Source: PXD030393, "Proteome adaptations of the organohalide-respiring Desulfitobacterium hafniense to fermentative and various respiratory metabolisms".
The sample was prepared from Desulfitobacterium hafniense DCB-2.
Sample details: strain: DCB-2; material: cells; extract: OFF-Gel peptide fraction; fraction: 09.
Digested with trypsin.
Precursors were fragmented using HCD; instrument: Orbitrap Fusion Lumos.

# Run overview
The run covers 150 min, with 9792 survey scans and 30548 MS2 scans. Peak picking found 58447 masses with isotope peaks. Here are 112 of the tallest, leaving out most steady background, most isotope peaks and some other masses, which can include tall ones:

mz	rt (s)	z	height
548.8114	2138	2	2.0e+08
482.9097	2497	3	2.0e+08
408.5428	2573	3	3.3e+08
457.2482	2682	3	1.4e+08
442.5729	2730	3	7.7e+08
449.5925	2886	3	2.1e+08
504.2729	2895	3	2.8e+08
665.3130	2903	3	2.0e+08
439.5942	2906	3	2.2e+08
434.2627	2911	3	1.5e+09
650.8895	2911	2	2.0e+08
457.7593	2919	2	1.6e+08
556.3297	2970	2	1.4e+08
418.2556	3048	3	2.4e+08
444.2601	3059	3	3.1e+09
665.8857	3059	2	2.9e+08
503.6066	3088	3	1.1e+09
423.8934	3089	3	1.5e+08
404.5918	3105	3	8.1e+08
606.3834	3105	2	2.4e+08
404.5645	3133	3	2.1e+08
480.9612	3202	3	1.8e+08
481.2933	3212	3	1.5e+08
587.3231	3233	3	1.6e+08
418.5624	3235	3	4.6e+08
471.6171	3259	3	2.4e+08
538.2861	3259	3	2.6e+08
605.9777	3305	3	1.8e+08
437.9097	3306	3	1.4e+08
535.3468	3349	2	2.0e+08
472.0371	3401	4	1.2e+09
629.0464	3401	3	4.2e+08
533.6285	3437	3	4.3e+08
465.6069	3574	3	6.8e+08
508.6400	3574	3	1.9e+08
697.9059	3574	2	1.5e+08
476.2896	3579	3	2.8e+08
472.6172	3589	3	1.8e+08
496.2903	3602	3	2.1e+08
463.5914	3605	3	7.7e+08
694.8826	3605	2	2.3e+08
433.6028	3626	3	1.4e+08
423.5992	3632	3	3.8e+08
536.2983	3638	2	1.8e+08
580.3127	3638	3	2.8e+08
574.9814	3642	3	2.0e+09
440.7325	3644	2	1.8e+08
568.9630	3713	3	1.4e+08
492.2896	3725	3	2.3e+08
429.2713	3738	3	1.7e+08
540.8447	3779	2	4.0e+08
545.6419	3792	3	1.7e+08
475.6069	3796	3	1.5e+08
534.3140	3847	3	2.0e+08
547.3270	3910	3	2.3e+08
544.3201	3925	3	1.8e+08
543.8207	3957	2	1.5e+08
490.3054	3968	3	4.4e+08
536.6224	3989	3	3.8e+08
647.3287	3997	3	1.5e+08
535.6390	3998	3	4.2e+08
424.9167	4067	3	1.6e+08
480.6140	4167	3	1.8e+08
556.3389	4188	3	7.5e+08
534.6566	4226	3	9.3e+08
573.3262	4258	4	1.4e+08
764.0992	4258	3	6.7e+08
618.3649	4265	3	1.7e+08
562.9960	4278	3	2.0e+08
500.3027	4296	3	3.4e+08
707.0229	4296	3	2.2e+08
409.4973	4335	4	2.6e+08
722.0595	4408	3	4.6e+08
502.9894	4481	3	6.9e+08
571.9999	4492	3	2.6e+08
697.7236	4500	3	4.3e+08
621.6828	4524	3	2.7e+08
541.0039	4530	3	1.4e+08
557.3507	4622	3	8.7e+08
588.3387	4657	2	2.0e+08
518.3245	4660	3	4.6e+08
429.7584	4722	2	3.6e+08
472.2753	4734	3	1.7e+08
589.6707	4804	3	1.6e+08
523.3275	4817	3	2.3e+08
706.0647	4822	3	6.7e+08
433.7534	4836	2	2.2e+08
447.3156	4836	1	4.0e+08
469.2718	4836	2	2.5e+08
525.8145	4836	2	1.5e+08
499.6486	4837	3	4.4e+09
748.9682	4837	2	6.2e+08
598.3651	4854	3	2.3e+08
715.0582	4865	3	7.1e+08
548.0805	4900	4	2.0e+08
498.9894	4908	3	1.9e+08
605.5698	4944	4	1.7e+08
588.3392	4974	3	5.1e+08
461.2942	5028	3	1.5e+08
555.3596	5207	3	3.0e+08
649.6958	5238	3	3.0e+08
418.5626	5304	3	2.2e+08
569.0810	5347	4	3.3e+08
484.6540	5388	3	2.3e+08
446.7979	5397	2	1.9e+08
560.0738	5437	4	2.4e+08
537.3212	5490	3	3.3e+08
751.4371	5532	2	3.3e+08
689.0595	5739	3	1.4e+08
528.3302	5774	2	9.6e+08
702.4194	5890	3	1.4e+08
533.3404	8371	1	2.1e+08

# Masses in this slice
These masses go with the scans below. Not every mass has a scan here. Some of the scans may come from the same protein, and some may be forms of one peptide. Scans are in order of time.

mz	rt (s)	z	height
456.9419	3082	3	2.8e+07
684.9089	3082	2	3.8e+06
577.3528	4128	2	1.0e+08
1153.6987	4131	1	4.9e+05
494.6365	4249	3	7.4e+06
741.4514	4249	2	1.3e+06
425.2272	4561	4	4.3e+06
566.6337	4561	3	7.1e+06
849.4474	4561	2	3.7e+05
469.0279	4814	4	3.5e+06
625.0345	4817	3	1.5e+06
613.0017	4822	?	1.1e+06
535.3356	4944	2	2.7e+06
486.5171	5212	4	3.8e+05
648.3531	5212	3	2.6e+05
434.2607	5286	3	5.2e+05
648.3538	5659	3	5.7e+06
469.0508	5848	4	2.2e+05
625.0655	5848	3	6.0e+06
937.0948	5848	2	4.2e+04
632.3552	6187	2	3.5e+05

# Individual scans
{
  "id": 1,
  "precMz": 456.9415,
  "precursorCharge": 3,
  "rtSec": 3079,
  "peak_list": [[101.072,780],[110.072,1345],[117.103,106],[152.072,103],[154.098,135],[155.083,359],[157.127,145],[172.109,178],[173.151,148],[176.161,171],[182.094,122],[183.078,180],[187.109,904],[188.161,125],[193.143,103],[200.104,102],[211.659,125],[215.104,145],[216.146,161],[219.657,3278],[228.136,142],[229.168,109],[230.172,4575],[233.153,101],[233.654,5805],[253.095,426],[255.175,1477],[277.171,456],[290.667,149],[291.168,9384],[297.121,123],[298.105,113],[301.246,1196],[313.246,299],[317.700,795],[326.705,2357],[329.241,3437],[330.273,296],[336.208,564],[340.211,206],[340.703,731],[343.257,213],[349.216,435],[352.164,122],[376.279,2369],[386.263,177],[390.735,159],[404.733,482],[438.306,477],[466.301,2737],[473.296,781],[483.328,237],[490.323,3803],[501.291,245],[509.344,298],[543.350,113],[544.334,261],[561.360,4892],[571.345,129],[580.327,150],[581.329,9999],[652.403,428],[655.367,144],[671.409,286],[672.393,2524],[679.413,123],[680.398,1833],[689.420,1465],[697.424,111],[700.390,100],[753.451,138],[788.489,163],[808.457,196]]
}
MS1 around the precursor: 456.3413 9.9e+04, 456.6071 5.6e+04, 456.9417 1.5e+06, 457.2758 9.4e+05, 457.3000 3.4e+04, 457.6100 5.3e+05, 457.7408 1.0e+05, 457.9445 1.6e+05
Explained peaks: y(1) +K(tmt) = 376.279, y(2) +N = 490.323, y(3) +A = 561.360, y(4) +Q = 689.420, y(5) +V = 788.489, b(1) +(tmt)-V = 329.241, b(2) +H = 466.301, b(2) 2+ = 233.654, b(3) +D = 581.329, b(3) 2+ = 291.168, b(4) +V = 680.398, b(4) 2+ = 340.703, b(5) +Q = 808.457, b(5) 2+ = 404.733, y(2)-NH3 = 473.296, y(3)-H2O = 543.350, y(3)-NH3 = 544.334, y(4)-H2O = 671.409, y(4)-NH3 = 672.393, a(1) = 301.246, a(2) = 438.306, a(4) = 652.403, internal QA-CO = 172.109, internal DV-CO = 187.109, internal QA = 200.104, internal DV = 215.104, internal VQ = 228.136, internal HD = 253.095, internal HDV = 352.164, imm Q = 101.072, imm H = 110.072, intact tag = 230.172
Rank 1: (tmt)-VHDVQANK(tmt)
Probability correct: 0.99
From: Dihydropteroate synthase (Dhaf_0151, B8FZD6)

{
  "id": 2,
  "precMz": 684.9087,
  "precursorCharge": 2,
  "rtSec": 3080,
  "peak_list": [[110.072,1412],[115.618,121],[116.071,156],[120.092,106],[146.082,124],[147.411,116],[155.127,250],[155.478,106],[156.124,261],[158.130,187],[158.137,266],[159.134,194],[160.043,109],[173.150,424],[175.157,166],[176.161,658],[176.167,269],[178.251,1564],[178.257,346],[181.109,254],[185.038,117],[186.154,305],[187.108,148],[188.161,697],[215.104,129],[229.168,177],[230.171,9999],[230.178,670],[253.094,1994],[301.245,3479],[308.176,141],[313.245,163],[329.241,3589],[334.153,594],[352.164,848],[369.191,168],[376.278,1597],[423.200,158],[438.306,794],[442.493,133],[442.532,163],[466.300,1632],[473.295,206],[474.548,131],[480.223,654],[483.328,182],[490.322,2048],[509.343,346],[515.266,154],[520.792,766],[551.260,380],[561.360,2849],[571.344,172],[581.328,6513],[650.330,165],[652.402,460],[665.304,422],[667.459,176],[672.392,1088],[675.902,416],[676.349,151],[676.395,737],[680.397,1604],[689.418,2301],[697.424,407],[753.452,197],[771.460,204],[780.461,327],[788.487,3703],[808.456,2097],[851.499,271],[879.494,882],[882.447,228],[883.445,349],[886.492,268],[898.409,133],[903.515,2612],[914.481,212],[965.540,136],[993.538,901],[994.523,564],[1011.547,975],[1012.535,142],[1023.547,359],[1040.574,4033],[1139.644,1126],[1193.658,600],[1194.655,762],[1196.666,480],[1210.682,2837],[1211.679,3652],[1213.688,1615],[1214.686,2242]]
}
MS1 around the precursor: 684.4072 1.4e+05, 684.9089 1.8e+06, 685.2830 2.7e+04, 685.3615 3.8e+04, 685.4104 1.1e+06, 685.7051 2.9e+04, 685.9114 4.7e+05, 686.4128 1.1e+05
Same neutral mass as scan 1, at another charge and at about the same time. Shared peaks include that scan's b(3), b(4), b(5), y(1), y(2), y(3), y(4) and y(5).
Explained peaks: y(1) +K(tmt) = 376.278, y(2) +N = 490.322, y(3) +A = 561.360, y(4) +Q = 689.418, y(5) +V = 788.487, y(6) +D = 903.515, y(7) +H = 1040.574, y(7) 2+ = 520.792, b(1) +(tmt)-V = 329.241, b(2) +H = 466.300, b(3) +D = 581.328, b(4) +V = 680.397, b(5) +Q = 808.456, b(6) +A = 879.494, b(7) +N = 993.538, y(2)-NH3 = 473.295, y(4)-NH3 = 672.392, y(5)-NH3 = 771.460, y(6)-NH3 = 886.492, y(7)-NH3 = 1023.547, a(1) = 301.245, a(2) = 438.306, a(4) = 652.402, a(5) = 780.461, a(6) = 851.499, a(7) = 965.540, precursor-H2O 2+ = 675.902, precursor-NH3 2+ = 676.395, internal DV-CO = 187.108, internal DV = 215.104, internal HD = 253.094, internal HDV = 352.164, internal HDVQ = 480.223, imm H = 110.072, intact tag = 230.171
Rank 1: (tmt)-VHDVQANK(tmt)
Probability correct: 0.99
From: Dihydropteroate synthase (Dhaf_0151, B8FZD6)

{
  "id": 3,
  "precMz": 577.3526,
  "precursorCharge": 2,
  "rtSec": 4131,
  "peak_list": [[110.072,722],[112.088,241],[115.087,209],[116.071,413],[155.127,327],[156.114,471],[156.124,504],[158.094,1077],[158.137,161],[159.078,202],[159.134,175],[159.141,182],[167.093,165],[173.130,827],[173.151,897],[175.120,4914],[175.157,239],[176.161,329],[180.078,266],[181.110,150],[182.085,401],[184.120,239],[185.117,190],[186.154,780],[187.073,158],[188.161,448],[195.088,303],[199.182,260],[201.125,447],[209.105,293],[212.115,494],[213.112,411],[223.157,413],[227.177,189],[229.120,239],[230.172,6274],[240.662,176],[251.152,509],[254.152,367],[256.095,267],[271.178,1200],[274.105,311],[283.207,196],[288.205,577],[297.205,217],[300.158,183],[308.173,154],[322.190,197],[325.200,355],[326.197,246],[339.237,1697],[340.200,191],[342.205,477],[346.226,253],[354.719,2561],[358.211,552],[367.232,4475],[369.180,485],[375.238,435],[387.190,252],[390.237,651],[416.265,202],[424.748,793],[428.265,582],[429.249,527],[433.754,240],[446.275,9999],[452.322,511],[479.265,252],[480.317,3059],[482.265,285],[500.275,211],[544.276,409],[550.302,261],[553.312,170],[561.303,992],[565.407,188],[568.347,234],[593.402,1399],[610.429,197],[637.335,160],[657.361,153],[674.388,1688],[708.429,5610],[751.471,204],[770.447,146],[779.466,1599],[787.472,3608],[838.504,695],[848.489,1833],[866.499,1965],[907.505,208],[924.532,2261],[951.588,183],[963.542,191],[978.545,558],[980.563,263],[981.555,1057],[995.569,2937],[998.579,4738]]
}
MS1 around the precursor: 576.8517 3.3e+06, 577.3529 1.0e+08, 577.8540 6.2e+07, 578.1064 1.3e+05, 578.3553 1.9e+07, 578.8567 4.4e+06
Explained peaks: y(1) +R = 175.120, y(2) +I = 288.205, y(3) +S = 375.238, y(4) +A = 446.275, y(5) +D = 561.303, y(6) +L = 674.388, y(7) +L = 787.472, b(1) +(tmt)-H = 367.232, b(2) +L = 480.317, b(3) +L = 593.402, b(4) +D = 708.429, b(4) 2+ = 354.719, b(5) +A = 779.466, b(5) 2+ = 390.237, b(6) +S = 866.499, b(6) 2+ = 433.754, y(1)-NH3 = 158.094, y(2)-NH3 = 271.178, y(3)-NH3 = 358.211, y(4)-H2O = 428.265, y(4)-NH3 = 429.249, y(5)-NH3 = 544.276, y(6)-NH3 = 657.361, y(7)-NH3 = 770.447, b(6)-H2O = 848.489, b(6)-H2O 2+ = 424.748, a(1) = 339.237, a(2) = 452.322, a(3) = 565.407, a(5) = 751.471, a(6) = 838.504, precursor-H2O 2+ = 568.347, internal AS = 159.078, internal SI-CO = 173.130, internal DA = 187.073, internal LL-CO = 199.182, internal SI = 201.125, internal LL = 227.177, internal LD = 229.120, internal DAS-H2O = 256.095, internal DAS = 274.105, internal LDA = 300.158, internal LLD = 342.205, internal LDAS = 387.190, imm H = 110.072, imm R-NH3 = 112.088, intact tag = 230.172
Rank 1: (tmt)-HLLDASIR
Probability correct: 0.99
From: Nicotinate-nucleotide--dimethylbenzimidazole phosphoribosyltransferase (cobT, B8G2F3)

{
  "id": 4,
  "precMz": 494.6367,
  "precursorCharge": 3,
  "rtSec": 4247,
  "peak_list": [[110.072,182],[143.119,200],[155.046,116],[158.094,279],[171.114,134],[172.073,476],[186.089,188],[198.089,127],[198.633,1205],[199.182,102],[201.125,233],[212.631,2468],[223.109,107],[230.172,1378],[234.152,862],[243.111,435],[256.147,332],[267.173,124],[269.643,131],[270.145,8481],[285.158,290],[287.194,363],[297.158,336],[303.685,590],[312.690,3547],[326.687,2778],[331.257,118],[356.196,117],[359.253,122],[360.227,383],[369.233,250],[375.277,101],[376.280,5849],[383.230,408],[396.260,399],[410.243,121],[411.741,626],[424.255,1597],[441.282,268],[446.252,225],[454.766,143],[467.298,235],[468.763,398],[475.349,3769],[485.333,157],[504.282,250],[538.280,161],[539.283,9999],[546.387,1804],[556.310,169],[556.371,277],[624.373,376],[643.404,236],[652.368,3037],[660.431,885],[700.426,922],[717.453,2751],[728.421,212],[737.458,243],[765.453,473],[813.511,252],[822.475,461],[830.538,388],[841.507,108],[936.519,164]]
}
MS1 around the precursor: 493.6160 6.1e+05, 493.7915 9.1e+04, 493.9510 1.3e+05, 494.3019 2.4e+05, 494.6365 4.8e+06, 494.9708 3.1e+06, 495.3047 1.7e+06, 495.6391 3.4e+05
Explained peaks: y(1) +K(tmt) = 376.280, y(2) +V = 475.349, y(3) +A = 546.387, y(4) +N = 660.431, y(5) +G = 717.453, y(6) +L = 830.538, b(1) +(tmt)-G = 287.194, b(2) +H = 424.255, b(2) 2+ = 212.631, b(3) +D = 539.283, b(3) 2+ = 270.145, b(4) +L = 652.368, b(4) 2+ = 326.687, b(5) +L = 765.453, b(5) 2+ = 383.230, b(6) +G = 822.475, b(6) 2+ = 411.741, b(7) +N = 936.519, b(7) 2+ = 468.763, b(8) 2+ +A = 504.282, y(1)-NH3 = 359.253, y(4)-NH3 = 643.404, y(5)-NH3 = 700.426, y(6)-NH3 = 813.511, a(2) = 396.260, a(4) = 624.373, a(5) = 737.458, internal LG-CO = 143.119, internal NA-CO = 158.094, internal LG = 171.114, internal GN = 172.073, internal NA = 186.089, internal GNA = 243.111, internal LGN = 285.158, internal LGNA = 356.196, imm H = 110.072, intact tag = 230.172
Rank 1: (tmt)-GHDLLGNAVK(tmt)
Probability correct: 0.99
From: aminodeoxychorismate synthase (Dhaf_4443, B8FVP6)

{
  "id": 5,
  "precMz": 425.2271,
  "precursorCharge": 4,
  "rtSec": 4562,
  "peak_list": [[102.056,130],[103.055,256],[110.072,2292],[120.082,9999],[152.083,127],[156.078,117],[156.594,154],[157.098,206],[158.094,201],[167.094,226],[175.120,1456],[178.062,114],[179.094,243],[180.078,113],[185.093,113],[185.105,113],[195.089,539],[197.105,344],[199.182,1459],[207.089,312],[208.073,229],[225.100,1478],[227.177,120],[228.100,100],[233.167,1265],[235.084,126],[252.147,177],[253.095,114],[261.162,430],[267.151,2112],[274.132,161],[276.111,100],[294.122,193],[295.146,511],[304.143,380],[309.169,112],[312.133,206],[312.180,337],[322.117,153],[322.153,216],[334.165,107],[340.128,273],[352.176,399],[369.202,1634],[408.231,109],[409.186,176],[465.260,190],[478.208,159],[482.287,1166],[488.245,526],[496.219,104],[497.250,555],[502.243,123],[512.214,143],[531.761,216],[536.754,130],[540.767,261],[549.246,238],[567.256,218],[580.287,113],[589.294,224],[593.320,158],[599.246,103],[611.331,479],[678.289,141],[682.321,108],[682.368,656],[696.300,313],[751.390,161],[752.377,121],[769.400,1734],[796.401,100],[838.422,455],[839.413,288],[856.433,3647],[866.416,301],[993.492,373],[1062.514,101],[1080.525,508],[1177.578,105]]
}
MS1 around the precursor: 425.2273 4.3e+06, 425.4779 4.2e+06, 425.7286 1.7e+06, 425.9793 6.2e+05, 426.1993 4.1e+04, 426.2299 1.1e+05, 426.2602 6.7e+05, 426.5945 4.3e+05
Explained peaks: y(1) +R = 175.120, y(2) +H = 312.180, y(2) 2+ = 156.594, y(3) +G = 369.202, y(3) 2+ = 185.105, y(4) +I = 482.287, y(5) +E = 611.331, y(6) +A = 682.368, y(7) +S = 769.400, y(8) +S = 856.433, y(9) +H = 993.492, y(9) 2+ = 497.250, y(10) +S = 1080.525, y(10) 2+ = 540.767, y(11) +P = 1177.578, y(11) 2+ = 589.294, b(2) +FF = 295.146, b(3) +L = 408.231, y(1)-NH3 = 158.094, y(3)-NH3 = 352.176, y(4)-NH3 = 465.260, y(5)-H2O = 593.320, y(7)-H2O = 751.390, y(7)-NH3 = 752.377, y(8)-H2O = 838.422, y(8)-NH3 = 839.413, y(9)-H2O 2+ = 488.245, y(10)-H2O = 1062.514, y(10)-H2O 2+ = 531.761, y(11)-H2O 2+ = 580.287, a(2) = 267.151, internal PS-CO = 157.098, internal GH-CO = 167.094, internal PS = 185.093, internal GH = 195.089, internal SH-CO = 197.105, internal LI-CO = 199.182, internal SH-H2O = 207.089, internal SH = 225.100, internal LI = 227.177, internal FL-CO = 233.167, internal FL = 261.162, internal SHS-H2O = 294.122, internal PSH-H2O = 304.143, internal SHS = 312.133, internal PSH = 322.153, internal PSHS = 409.186, internal PSHSS = 496.219, internal PSHSSA = 567.256, imm E = 102.056, imm H = 110.072, imm F = 120.082
Rank 1: FFLIPSHSSAEIGHR
Probability correct: 0.99
From: Nicotinate-nucleotide--dimethylbenzimidazole phosphoribosyltransferase (cobT, B8G2F3)

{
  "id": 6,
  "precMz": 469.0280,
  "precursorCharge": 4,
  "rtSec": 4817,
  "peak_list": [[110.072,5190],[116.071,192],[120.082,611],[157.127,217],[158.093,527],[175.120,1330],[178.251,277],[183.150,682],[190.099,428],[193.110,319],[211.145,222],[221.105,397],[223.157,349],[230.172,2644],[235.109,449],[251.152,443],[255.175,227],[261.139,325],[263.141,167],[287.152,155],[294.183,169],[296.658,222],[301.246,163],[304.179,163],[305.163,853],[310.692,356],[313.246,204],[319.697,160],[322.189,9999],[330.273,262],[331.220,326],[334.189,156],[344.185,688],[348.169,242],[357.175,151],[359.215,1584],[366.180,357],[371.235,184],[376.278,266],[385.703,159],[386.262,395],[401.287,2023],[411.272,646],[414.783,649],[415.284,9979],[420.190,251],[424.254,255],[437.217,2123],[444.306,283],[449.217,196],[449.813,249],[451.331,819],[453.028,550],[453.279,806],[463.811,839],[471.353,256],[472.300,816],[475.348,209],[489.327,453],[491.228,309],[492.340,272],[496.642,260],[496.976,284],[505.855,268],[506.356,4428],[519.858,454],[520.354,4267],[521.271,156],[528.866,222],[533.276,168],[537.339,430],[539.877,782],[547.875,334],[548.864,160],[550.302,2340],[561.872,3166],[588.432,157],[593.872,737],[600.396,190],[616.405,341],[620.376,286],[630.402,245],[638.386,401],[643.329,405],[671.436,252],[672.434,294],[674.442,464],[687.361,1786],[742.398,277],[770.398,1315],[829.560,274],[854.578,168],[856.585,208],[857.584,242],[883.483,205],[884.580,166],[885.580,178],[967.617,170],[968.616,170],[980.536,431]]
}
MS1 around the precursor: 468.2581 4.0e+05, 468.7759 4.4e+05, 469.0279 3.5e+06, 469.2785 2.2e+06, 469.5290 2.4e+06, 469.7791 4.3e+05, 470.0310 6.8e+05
Explained peaks: y(1) +R = 175.120, y(2) +F = 322.189, y(3) +D = 437.217, y(4) +L = 550.302, y(5) +H = 687.361, y(5) 2+ = 344.185, b(1) +(tmt)-E = 359.215, b(2) +L = 472.300, b(3) +K(tmt) = 829.560, b(3) 2+ = 415.284, b(4) 2+ +P = 463.811, b(5) 2+ +I = 520.354, b(6) 2+ +M(ox) = 593.872, y(1)-NH3 = 158.093, y(2)-H2O = 304.179, y(2)-NH3 = 305.163, y(3)-NH3 = 420.190, y(4)-NH3 = 533.276, y(6)-CH4SO = 770.398, y(7)-CH4SO = 883.483, y(8)-CH4SO = 980.536, a(1) = 331.220, a(2) = 444.306, precursor-CH4SO 4+ = 453.028, internal PI-CO = 183.150, internal PI = 211.145, internal HL-CO = 223.157, internal HL = 251.152, internal HLD = 366.180, internal LK(tmt) = 471.353, imm H = 110.072, imm F = 120.082, intact tag = 230.172, precursor-CH4SO 4+ iso1 = 453.279
Rank 1: (tmt)-ELK(tmt)PIM(ox)HLDFR
Probability correct: 0.99
From: Nicotinate-nucleotide--dimethylbenzimidazole phosphoribosyltransferase (cobT, B8G2F3)

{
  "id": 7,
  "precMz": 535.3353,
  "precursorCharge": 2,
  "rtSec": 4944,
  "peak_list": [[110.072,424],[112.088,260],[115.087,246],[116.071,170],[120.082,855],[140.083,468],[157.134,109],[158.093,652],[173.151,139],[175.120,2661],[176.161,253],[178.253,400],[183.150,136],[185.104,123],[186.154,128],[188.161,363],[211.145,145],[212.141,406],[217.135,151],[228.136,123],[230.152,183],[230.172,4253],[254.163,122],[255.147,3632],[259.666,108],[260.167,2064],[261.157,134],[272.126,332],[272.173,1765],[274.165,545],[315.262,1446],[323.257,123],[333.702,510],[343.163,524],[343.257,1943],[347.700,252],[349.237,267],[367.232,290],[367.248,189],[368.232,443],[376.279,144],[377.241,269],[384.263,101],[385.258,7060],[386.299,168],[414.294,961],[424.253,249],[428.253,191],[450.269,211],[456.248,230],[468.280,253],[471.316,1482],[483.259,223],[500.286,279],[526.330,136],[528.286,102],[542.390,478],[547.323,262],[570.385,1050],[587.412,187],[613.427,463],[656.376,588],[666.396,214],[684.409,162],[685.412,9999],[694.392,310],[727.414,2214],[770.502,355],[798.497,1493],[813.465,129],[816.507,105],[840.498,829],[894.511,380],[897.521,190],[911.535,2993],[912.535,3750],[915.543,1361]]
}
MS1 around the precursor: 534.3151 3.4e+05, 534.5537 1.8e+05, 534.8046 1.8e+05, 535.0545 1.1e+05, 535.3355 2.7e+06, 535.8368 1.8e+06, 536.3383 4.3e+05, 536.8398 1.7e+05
Explained peaks: y(1) +R = 175.120, y(2) +P = 272.173, y(3) +L = 385.258, y(4) +D = 500.286, y(6) +GV = 656.376, y(7) +A = 727.414, b(1) +(tmt)-I = 343.257, b(2) +A = 414.294, b(3) +G = 471.316, b(4) +V = 570.385, b(5) +D = 685.412, b(6) +L = 798.497, y(1)-NH3 = 158.093, y(2)-H2O = 254.163, y(2)-NH3 = 255.147, y(3)-H2O = 367.248, y(3)-NH3 = 368.232, y(4)-NH3 = 483.259, a(1) = 315.262, a(2) = 386.299, a(4) = 542.390, a(6) = 770.502, precursor-H2O 2+ = 526.330, internal LP-CO = 183.150, internal LP = 211.145, internal AGV = 228.136, internal GVD = 272.126, internal AGVD = 343.163, imm R-NH3 = 112.088, intact tag = 230.172
Rank 1: (tmt)-IAGVDLPR
Probability correct: 0.99
From: Small ribosomal subunit protein uS13 (rpsM, B8G1Z1)

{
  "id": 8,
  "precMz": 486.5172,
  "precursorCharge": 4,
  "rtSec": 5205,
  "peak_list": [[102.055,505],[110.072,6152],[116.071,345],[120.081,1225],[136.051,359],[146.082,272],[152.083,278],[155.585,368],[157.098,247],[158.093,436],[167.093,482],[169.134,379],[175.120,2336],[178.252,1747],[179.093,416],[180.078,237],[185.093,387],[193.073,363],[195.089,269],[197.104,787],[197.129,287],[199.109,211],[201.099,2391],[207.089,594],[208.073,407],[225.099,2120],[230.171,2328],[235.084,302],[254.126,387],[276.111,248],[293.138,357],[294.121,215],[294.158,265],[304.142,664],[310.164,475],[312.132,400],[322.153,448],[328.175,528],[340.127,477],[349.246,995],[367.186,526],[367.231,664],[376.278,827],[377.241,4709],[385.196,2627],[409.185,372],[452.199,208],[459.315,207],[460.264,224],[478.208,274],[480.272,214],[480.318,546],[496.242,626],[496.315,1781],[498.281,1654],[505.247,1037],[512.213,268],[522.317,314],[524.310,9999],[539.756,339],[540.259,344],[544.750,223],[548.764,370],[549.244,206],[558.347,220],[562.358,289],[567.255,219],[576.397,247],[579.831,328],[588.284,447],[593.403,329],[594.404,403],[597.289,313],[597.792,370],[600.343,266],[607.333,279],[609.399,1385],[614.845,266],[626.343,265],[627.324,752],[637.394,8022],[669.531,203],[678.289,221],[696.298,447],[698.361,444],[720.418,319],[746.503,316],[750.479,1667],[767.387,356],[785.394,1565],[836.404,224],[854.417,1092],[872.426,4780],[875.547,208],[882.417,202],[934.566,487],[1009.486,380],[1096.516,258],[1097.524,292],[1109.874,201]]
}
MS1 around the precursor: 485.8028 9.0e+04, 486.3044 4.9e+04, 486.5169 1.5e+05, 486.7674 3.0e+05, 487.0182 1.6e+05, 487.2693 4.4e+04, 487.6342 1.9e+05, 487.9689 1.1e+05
Explained peaks: y(1) +R = 175.120, y(2) +H(ox) = 328.175, y(3) +G = 385.196, y(4) +I = 498.281, y(5) +E = 627.324, y(6) +A = 698.361, y(7) +S = 785.394, y(8) +S = 872.426, y(9) +H = 1009.486, y(9) 2+ = 505.247, y(10) +S = 1096.516, y(10) 2+ = 548.764, y(11) 2+ +P = 597.289, b(1) +(tmt)-F = 377.241, b(2) +F = 524.310, b(3) +L = 637.394, b(4) +I = 750.479, b(6) +PS = 934.566, b(8) 2+ +HS = 579.831, y(1)-NH3 = 158.093, y(2)-H2O = 310.164, y(3)-H2O = 367.186, y(4)-H2O = 480.272, y(7)-H2O = 767.387, y(8)-H2O = 854.417, y(9)-H2O 2+ = 496.242, y(10)-H2O 2+ = 539.756, y(11)-H2O 2+ = 588.284, a(1) = 349.246, a(2) = 496.315, a(3) = 609.399, internal PS-CO = 157.098, internal PS = 185.093, internal SH-CO = 197.104, internal SH-H2O = 207.089, internal SH = 225.099, internal SHS-H2O = 294.121, internal PSH-H2O = 304.142, internal SHS = 312.132, internal PSH = 322.153, internal PSHS = 409.185, internal PSHSSA = 567.255, imm E = 102.055, imm H = 110.072, imm F = 120.081, intact tag = 230.171, y(10)-H2O 2+ iso1 = 540.259, y(11) 2+ iso1 = 597.792, y(10) iso1 = 1097.524
Rank 1: (tmt)-FFLIPSHSSAEIGH(ox)R
Probability correct: 0.90
From: Nicotinate-nucleotide--dimethylbenzimidazole phosphoribosyltransferase (cobT, B8G2F3)

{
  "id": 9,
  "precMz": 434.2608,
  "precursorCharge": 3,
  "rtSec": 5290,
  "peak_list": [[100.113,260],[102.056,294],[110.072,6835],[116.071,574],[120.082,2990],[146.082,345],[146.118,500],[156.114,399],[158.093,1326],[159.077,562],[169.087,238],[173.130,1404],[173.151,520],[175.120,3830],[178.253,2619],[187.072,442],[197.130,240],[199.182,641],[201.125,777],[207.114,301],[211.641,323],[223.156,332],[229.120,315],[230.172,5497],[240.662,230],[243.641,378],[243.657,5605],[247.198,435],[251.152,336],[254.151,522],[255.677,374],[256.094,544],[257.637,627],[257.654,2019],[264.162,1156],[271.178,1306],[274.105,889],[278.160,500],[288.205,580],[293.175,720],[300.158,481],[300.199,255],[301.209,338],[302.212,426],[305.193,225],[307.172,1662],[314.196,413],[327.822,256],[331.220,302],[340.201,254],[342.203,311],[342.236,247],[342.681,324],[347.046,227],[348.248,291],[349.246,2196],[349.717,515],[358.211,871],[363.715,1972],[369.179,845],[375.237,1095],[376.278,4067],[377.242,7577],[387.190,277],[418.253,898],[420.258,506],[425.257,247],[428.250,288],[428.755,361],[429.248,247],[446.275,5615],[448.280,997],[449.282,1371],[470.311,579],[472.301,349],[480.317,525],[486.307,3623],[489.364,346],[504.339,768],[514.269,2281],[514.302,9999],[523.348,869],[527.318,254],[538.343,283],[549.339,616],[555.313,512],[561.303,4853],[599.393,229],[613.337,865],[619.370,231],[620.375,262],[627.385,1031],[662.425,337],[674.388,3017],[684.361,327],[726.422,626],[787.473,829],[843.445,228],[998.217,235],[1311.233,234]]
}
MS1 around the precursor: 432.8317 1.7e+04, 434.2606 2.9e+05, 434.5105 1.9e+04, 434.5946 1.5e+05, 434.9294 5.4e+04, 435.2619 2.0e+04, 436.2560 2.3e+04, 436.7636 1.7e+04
Against scan 3, this peptide measures about 147.07 Da heavier. Shared peaks include scan 3's y(1), y(2), y(3), y(4), y(5), y(6) and y(7). Moved by the same mass, divided by the ion's charge: scan 3's b(1) to 514.302 (b(2) here), b(2) to 627.385 (b(3) here), b(4) 2+ to 428.250 (b(5) 2+ here).
Explained peaks: y(1) +R = 175.120, y(2) +I = 288.205, y(3) +S = 375.237, y(4) +A = 446.275, y(5) +D = 561.303, y(6) +L = 674.388, y(7) +L = 787.473, b(1) +(tmt)-F = 377.242, b(2) +H = 514.302, b(2) 2+ = 257.654, b(3) +L = 627.385, b(3) 2+ = 314.196, b(5) 2+ +LD = 428.250, y(1)-NH3 = 158.093, y(2)-NH3 = 271.178, y(3)-NH3 = 358.211, y(4)-NH3 = 429.248, b(3)-H2O 2+ = 305.193, a(1) = 349.246, a(2) = 486.307, a(3) = 599.393, internal AS = 159.077, internal SI-CO = 173.130, internal DA = 187.072, internal SI = 201.125, internal HL-CO = 223.156, internal LD = 229.120, internal HL = 251.152, internal DAS-H2O = 256.094, internal DAS = 274.105, internal LDA = 300.158, internal LLD = 342.203, internal LDAS = 387.190, imm H = 110.072, imm F = 120.082, intact tag = 230.172
Rank 1: (tmt)-FHLLDASIR
Probability correct: 0.99
From: Nicotinate-nucleotide--dimethylbenzimidazole phosphoribosyltransferase (cobT, B8G2F3)

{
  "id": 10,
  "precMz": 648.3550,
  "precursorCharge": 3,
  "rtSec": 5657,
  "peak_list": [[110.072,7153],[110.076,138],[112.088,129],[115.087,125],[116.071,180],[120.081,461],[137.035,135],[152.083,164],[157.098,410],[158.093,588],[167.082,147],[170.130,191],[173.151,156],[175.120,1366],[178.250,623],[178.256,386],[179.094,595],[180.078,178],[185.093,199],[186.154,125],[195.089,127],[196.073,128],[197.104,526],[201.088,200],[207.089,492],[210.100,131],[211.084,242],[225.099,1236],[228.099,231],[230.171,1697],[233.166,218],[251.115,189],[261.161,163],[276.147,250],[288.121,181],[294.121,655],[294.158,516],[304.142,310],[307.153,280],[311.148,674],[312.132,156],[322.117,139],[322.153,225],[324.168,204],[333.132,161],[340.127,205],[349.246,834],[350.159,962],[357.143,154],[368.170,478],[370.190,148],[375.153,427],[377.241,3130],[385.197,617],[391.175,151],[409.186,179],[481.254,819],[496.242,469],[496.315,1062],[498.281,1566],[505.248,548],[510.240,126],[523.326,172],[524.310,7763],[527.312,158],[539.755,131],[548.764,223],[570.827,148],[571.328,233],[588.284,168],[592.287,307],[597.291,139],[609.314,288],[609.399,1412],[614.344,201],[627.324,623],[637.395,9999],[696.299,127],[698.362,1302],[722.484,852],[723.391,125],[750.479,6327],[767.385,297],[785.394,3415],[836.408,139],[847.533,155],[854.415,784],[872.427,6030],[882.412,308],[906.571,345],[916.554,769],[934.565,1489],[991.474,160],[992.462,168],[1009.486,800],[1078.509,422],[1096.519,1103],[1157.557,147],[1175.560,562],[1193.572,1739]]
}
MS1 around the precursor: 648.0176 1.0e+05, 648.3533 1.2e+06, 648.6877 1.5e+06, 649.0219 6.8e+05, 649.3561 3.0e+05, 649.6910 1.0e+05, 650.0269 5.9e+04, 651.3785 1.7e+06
The same neutral mass as scan 8, at another charge, but 8 min later. Shared peaks include that scan's y(6), y(7), y(8), y(9), y(9) 2+, y(10), y(10) 2+ and y(11) 2+.
Explained peaks: y(1) +R = 175.120, y(3) +GH(ox) = 385.197, y(4) +I = 498.281, y(5) +E = 627.324, y(6) +A = 698.362, y(7) +S = 785.394, y(8) +S = 872.427, y(9) +H = 1009.486, y(9) 2+ = 505.248, y(10) +S = 1096.519, y(10) 2+ = 548.764, y(11) +P = 1193.572, y(11) 2+ = 597.291, b(1) +(tmt)-F = 377.241, b(2) +F = 524.310, b(3) +L = 637.395, b(4) +I = 750.479, b(5) +P = 847.533, b(6) +S = 934.565, b(11) 2+ = 723.391, y(1)-NH3 = 158.093, y(2)-NH3 = 311.148, y(3)-NH3 = 368.170, y(4)-NH3 = 481.254, y(5)-H2O = 609.314, y(7)-H2O = 767.385, y(8)-H2O = 854.415, y(9)-H2O = 991.474, y(9)-NH3 = 992.462, y(9)-H2O 2+ = 496.242, y(10)-H2O = 1078.509, y(10)-H2O 2+ = 539.755, y(11)-H2O = 1175.560, y(11)-H2O 2+ = 588.284, b(6)-H2O = 916.554, b(7)-H2O 2+ = 527.312, b(8)-H2O 2+ = 570.827, b(9)-H2O 2+ = 614.344, a(1) = 349.246, a(2) = 496.315, a(3) = 609.399, a(4) = 722.484, a(6) = 906.571, internal PS-CO = 157.098, internal PS-H2O = 167.082, internal PS = 185.093, internal SH-CO = 197.104, internal AE = 201.088, internal SH-H2O = 207.089, internal GH(ox) = 211.084, internal SH = 225.099, internal FL-CO = 233.166, internal FL = 261.161, internal SAE = 288.121, internal SHS-H2O = 294.121, internal PSH-H2O = 304.142, internal SHS = 312.132, internal PSH = 322.153, internal IGH(ox) = 324.168, internal SSAE = 375.153, internal PSHS = 409.186, imm H = 110.072, imm R-NH3 = 112.088, imm F = 120.081, intact tag = 230.171
Rank 1: (tmt)-FFLIPSHSSAEIGH(ox)R
Probability correct: 0.75
From: Nicotinate-nucleotide--dimethylbenzimidazole phosphoribosyltransferase (cobT, B8G2F3), if the peptide is right

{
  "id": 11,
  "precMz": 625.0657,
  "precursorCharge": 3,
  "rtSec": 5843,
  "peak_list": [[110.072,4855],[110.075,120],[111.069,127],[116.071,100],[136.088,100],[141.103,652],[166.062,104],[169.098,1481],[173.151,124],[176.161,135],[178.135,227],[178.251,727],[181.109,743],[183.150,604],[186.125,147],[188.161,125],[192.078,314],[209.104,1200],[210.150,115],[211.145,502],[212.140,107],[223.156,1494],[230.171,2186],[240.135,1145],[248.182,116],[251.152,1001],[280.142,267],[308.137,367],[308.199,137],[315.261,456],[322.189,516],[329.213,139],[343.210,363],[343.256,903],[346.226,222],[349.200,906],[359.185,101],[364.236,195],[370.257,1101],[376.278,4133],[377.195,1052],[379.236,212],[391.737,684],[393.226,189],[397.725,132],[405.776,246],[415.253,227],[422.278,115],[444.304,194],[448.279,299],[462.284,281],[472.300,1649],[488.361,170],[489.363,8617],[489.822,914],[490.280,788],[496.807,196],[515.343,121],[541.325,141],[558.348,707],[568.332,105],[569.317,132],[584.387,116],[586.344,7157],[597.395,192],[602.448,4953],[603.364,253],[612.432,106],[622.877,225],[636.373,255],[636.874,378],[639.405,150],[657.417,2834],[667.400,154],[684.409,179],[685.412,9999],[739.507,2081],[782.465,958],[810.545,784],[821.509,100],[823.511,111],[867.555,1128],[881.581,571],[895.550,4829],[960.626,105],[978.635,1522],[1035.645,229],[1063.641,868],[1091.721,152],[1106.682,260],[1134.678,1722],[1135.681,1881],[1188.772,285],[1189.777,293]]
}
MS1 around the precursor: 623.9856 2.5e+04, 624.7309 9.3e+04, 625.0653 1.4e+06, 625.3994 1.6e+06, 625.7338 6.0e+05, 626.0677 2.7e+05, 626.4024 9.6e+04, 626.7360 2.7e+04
Explained peaks: y(1) +K(tmt) = 376.278, y(2) +I = 489.363, y(3) +I = 602.448, y(4) +H = 739.507, y(4) 2+ = 370.257, y(5) +A = 810.545, y(5) 2+ = 405.776, y(6) +A = 881.581, y(7) +P = 978.635, y(7) 2+ = 489.822, y(8) +L = 1091.721, y(9) +P = 1188.772, b(1) +(tmt)-L = 343.256, b(2) +E = 472.300, b(3) +N = 586.344, b(4) +V = 685.412, b(5) +P = 782.465, b(6) +L = 895.550, b(8) +PA = 1063.641, b(9) +A = 1134.678, b(10) 2+ +H = 636.373, b(3)-H2O = 568.332, b(3)-NH3 = 569.317, b(4)-H2O = 667.400, b(11)-NH3 2+ = 684.409, a(1) = 315.261, a(2) = 444.304, a(3) = 558.348, a(4) = 657.417, a(6) = 867.555, a(8) = 1035.645, a(9) = 1106.682, internal PA-CO = 141.103, internal PA = 169.098, internal AH-CO = 181.109, internal PL-CO = 183.150, internal AH = 209.104, internal PL = 211.145, internal HI-CO = 223.156, internal PAA = 240.135, internal HI = 251.152, internal AAH = 280.142, internal PLP = 308.199, internal AHI = 322.189, internal HII = 364.236, internal PAAH = 377.195, internal PLPA = 379.236, internal AAHI = 393.226, internal PAAHI = 490.280, internal PAAHII = 603.364, imm H = 110.072, intact tag = 230.171, b(10) 2+ iso1 = 636.874, b(9) iso1 = 1135.681, y(9) iso1 = 1189.777
Rank 1: (tmt)-LENVPLPAAHIIK(tmt)
Probability correct: 0.99
From: Dihydropteroate synthase (Dhaf_0151, B8FZD6)

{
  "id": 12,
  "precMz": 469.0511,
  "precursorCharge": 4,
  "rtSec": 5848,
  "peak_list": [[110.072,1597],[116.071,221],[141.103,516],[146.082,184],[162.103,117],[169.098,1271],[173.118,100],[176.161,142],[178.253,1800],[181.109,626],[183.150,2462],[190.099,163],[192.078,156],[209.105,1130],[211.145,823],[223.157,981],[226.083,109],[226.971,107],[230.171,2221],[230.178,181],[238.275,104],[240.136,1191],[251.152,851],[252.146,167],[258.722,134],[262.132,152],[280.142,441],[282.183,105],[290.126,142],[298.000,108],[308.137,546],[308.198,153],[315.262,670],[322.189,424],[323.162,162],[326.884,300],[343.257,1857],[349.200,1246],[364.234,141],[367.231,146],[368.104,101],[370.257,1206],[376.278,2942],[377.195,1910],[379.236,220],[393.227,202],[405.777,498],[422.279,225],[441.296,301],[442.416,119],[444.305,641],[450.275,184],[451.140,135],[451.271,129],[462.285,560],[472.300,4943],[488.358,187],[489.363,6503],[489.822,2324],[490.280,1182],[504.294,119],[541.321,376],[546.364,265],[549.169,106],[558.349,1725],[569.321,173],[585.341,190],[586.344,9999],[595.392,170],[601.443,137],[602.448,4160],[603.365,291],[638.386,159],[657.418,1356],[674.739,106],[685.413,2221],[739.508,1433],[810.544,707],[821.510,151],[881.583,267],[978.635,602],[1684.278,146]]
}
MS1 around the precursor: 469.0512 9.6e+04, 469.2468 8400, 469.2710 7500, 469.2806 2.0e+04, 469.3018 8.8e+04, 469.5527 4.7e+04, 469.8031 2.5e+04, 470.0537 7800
Same neutral mass as scan 11, at another charge and at about the same time. Shared peaks include that scan's y(3), y(4), y(4) 2+, y(5), y(5) 2+, y(6), y(7) and y(7) 2+.
Explained peaks: y(1) +K(tmt) = 376.278, y(2) +I = 489.363, y(3) +I = 602.448, y(4) +H = 739.508, y(4) 2+ = 370.257, y(5) +A = 810.544, y(5) 2+ = 405.777, y(6) +A = 881.583, y(6) 2+ = 441.296, y(7) +P = 978.635, y(7) 2+ = 489.822, y(7) 3+ = 326.884, y(8) 2+ +L = 546.364, b(1) +(tmt)-L = 343.257, b(2) +E = 472.300, b(3) +N = 586.344, b(4) +V = 685.413, b(3)-NH3 = 569.321, a(1) = 315.262, a(2) = 444.305, a(3) = 558.349, a(4) = 657.418, internal PA-CO = 141.103, internal PA = 169.098, internal AH-CO = 181.109, internal PL-CO = 183.150, internal AH = 209.105, internal PL = 211.145, internal HI-CO = 223.157, internal PAA = 240.136, internal HI = 251.152, internal AAH = 280.142, internal LPA = 282.183, internal PLP = 308.198, internal AHI = 322.189, internal HII = 364.234, internal PAAH = 377.195, internal PLPA = 379.236, internal AAHI = 393.227, internal PLPAA = 450.275, internal PAAHI = 490.280, internal PAAHII = 603.365, imm H = 110.072, intact tag = 230.171
Rank 1: (tmt)-LENVPLPAAHIIK(tmt)
Probability correct: 0.99
From: Dihydropteroate synthase (Dhaf_0151, B8FZD6)

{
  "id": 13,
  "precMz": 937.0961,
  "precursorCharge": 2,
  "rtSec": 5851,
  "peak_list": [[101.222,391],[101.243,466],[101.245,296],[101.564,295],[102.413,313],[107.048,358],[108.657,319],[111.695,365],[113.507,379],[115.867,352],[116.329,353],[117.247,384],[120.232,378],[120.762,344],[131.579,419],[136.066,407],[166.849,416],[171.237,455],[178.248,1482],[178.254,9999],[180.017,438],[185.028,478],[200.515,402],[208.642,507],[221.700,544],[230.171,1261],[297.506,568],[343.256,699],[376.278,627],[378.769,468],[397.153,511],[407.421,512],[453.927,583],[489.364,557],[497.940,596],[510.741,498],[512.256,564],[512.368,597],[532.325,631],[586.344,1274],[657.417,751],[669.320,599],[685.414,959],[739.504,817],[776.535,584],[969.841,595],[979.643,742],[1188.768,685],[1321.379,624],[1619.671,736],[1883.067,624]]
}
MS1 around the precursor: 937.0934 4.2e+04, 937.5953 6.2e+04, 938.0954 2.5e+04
The same neutral mass as scan 12, in a different charge state and at about the same time. Recurring here: that scan's b(1), b(3), b(4), y(1), y(2) and y(4).
Explained peaks: y(1) +K(tmt) = 376.278, y(2) +I = 489.364, y(4) +HI = 739.504, y(9) = 1188.768, b(1) +(tmt)-L = 343.256, b(3) +EN = 586.344, b(4) +V = 685.414, a(4) = 657.417, intact tag = 230.171
Rank 1: (tmt)-LENVPLPAAHIIK(tmt)
Probability correct: 0.90
From: Dihydropteroate synthase (Dhaf_0151, B8FZD6)

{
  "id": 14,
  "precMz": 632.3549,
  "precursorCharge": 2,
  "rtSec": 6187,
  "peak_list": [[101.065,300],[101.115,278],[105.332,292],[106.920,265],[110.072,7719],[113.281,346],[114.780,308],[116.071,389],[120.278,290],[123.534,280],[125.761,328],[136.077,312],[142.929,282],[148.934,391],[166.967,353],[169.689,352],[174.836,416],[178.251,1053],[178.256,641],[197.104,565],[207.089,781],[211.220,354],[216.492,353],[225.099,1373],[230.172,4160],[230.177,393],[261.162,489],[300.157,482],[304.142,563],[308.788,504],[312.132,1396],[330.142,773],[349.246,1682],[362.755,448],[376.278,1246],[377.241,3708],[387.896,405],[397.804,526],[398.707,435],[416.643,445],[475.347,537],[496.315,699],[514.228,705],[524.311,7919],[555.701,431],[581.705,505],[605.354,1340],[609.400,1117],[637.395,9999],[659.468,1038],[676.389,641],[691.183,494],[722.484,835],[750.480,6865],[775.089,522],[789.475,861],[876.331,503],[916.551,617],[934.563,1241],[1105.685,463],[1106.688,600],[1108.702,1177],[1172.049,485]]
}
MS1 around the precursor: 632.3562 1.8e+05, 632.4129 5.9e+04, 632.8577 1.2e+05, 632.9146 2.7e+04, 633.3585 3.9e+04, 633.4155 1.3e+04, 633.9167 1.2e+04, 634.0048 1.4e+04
Compared with scan 8, the neutral mass is about 679.34 Da lighter. Recurring here: that scan's b(1), b(2), b(3), b(4) and b(6). Shifted by that mass: that scan's y(9) to 330.142 (y(3) here).
Explained peaks: y(3) +HSS = 330.142, y(5) +PS = 514.228, b(1) +(tmt)-F = 377.241, b(2) +F = 524.311, b(3) +L = 637.395, b(4) +I = 750.480, b(6) +PS = 934.563, y(3)-H2O = 312.132, b(6)-H2O = 916.551, a(1) = 349.246, a(2) = 496.315, a(3) = 609.400, a(4) = 722.484, internal SH-CO = 197.104, internal SH-H2O = 207.089, internal SH = 225.099, internal FL = 261.162, imm H = 110.072, intact tag = 230.172
Rank 1: (tmt)-FFLIPSHSS
Probability correct: 0.95
From: Nicotinate-nucleotide--dimethylbenzimidazole phosphoribosyltransferase (cobT, B8G2F3)

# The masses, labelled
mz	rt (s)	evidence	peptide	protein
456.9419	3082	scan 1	(tmt)-VHDVQANK(tmt)	Dihydropteroate synthase (B8FZD6)
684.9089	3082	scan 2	(tmt)-VHDVQANK(tmt)	Dihydropteroate synthase (B8FZD6)
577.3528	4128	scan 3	(tmt)-HLLDASIR	cobT
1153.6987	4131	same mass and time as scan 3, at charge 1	(tmt)-HLLDASIR	cobT
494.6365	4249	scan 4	(tmt)-GHDLLGNAVK(tmt)	aminodeoxychorismate synthase (B8FVP6)
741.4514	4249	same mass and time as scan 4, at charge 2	(tmt)-GHDLLGNAVK(tmt)	aminodeoxychorismate synthase (B8FVP6)
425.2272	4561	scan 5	FFLIPSHSSAEIGHR	cobT
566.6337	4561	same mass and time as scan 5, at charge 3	FFLIPSHSSAEIGHR	cobT
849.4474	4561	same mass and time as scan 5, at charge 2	FFLIPSHSSAEIGHR	cobT
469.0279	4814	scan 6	(tmt)-ELK(tmt)PIM(ox)HLDFR	cobT
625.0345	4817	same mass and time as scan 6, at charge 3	(tmt)-ELK(tmt)PIM(ox)HLDFR	cobT
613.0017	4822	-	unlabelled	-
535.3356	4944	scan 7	(tmt)-IAGVDLPR	rpsM
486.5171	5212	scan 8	(tmt)-FFLIPSHSSAEIGH(ox)R	cobT
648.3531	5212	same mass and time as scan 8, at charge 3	(tmt)-FFLIPSHSSAEIGH(ox)R	cobT
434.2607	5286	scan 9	(tmt)-FHLLDASIR	cobT
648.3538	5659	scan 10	(tmt)-FFLIPSHSSAEIGH(ox)R (uncertain)	cobT, if the peptide is right
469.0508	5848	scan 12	(tmt)-LENVPLPAAHIIK(tmt)	Dihydropteroate synthase (B8FZD6)
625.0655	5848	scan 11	(tmt)-LENVPLPAAHIIK(tmt)	Dihydropteroate synthase (B8FZD6)
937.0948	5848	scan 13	(tmt)-LENVPLPAAHIIK(tmt)	Dihydropteroate synthase (B8FZD6)
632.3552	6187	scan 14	(tmt)-FFLIPSHSS	cobT

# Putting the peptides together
- Scans 1, 2, 11, 12 and 13: 2 peptides of Dihydropteroate synthase (Dhaf_0151, B8FZD6). These scans cover residues 45-57 and 379-386 of its 407 residues.
- Scans 3, 5, 6, 8, 9 and 14: 5 peptides of Nicotinate-nucleotide--dimethylbenzimidazole phosphoribosyltransferase (cobT, B8G2F3). These scans cover residues 301-315, 322-332 and 343-351 of its 368 residues. Scan 10 may belong here too.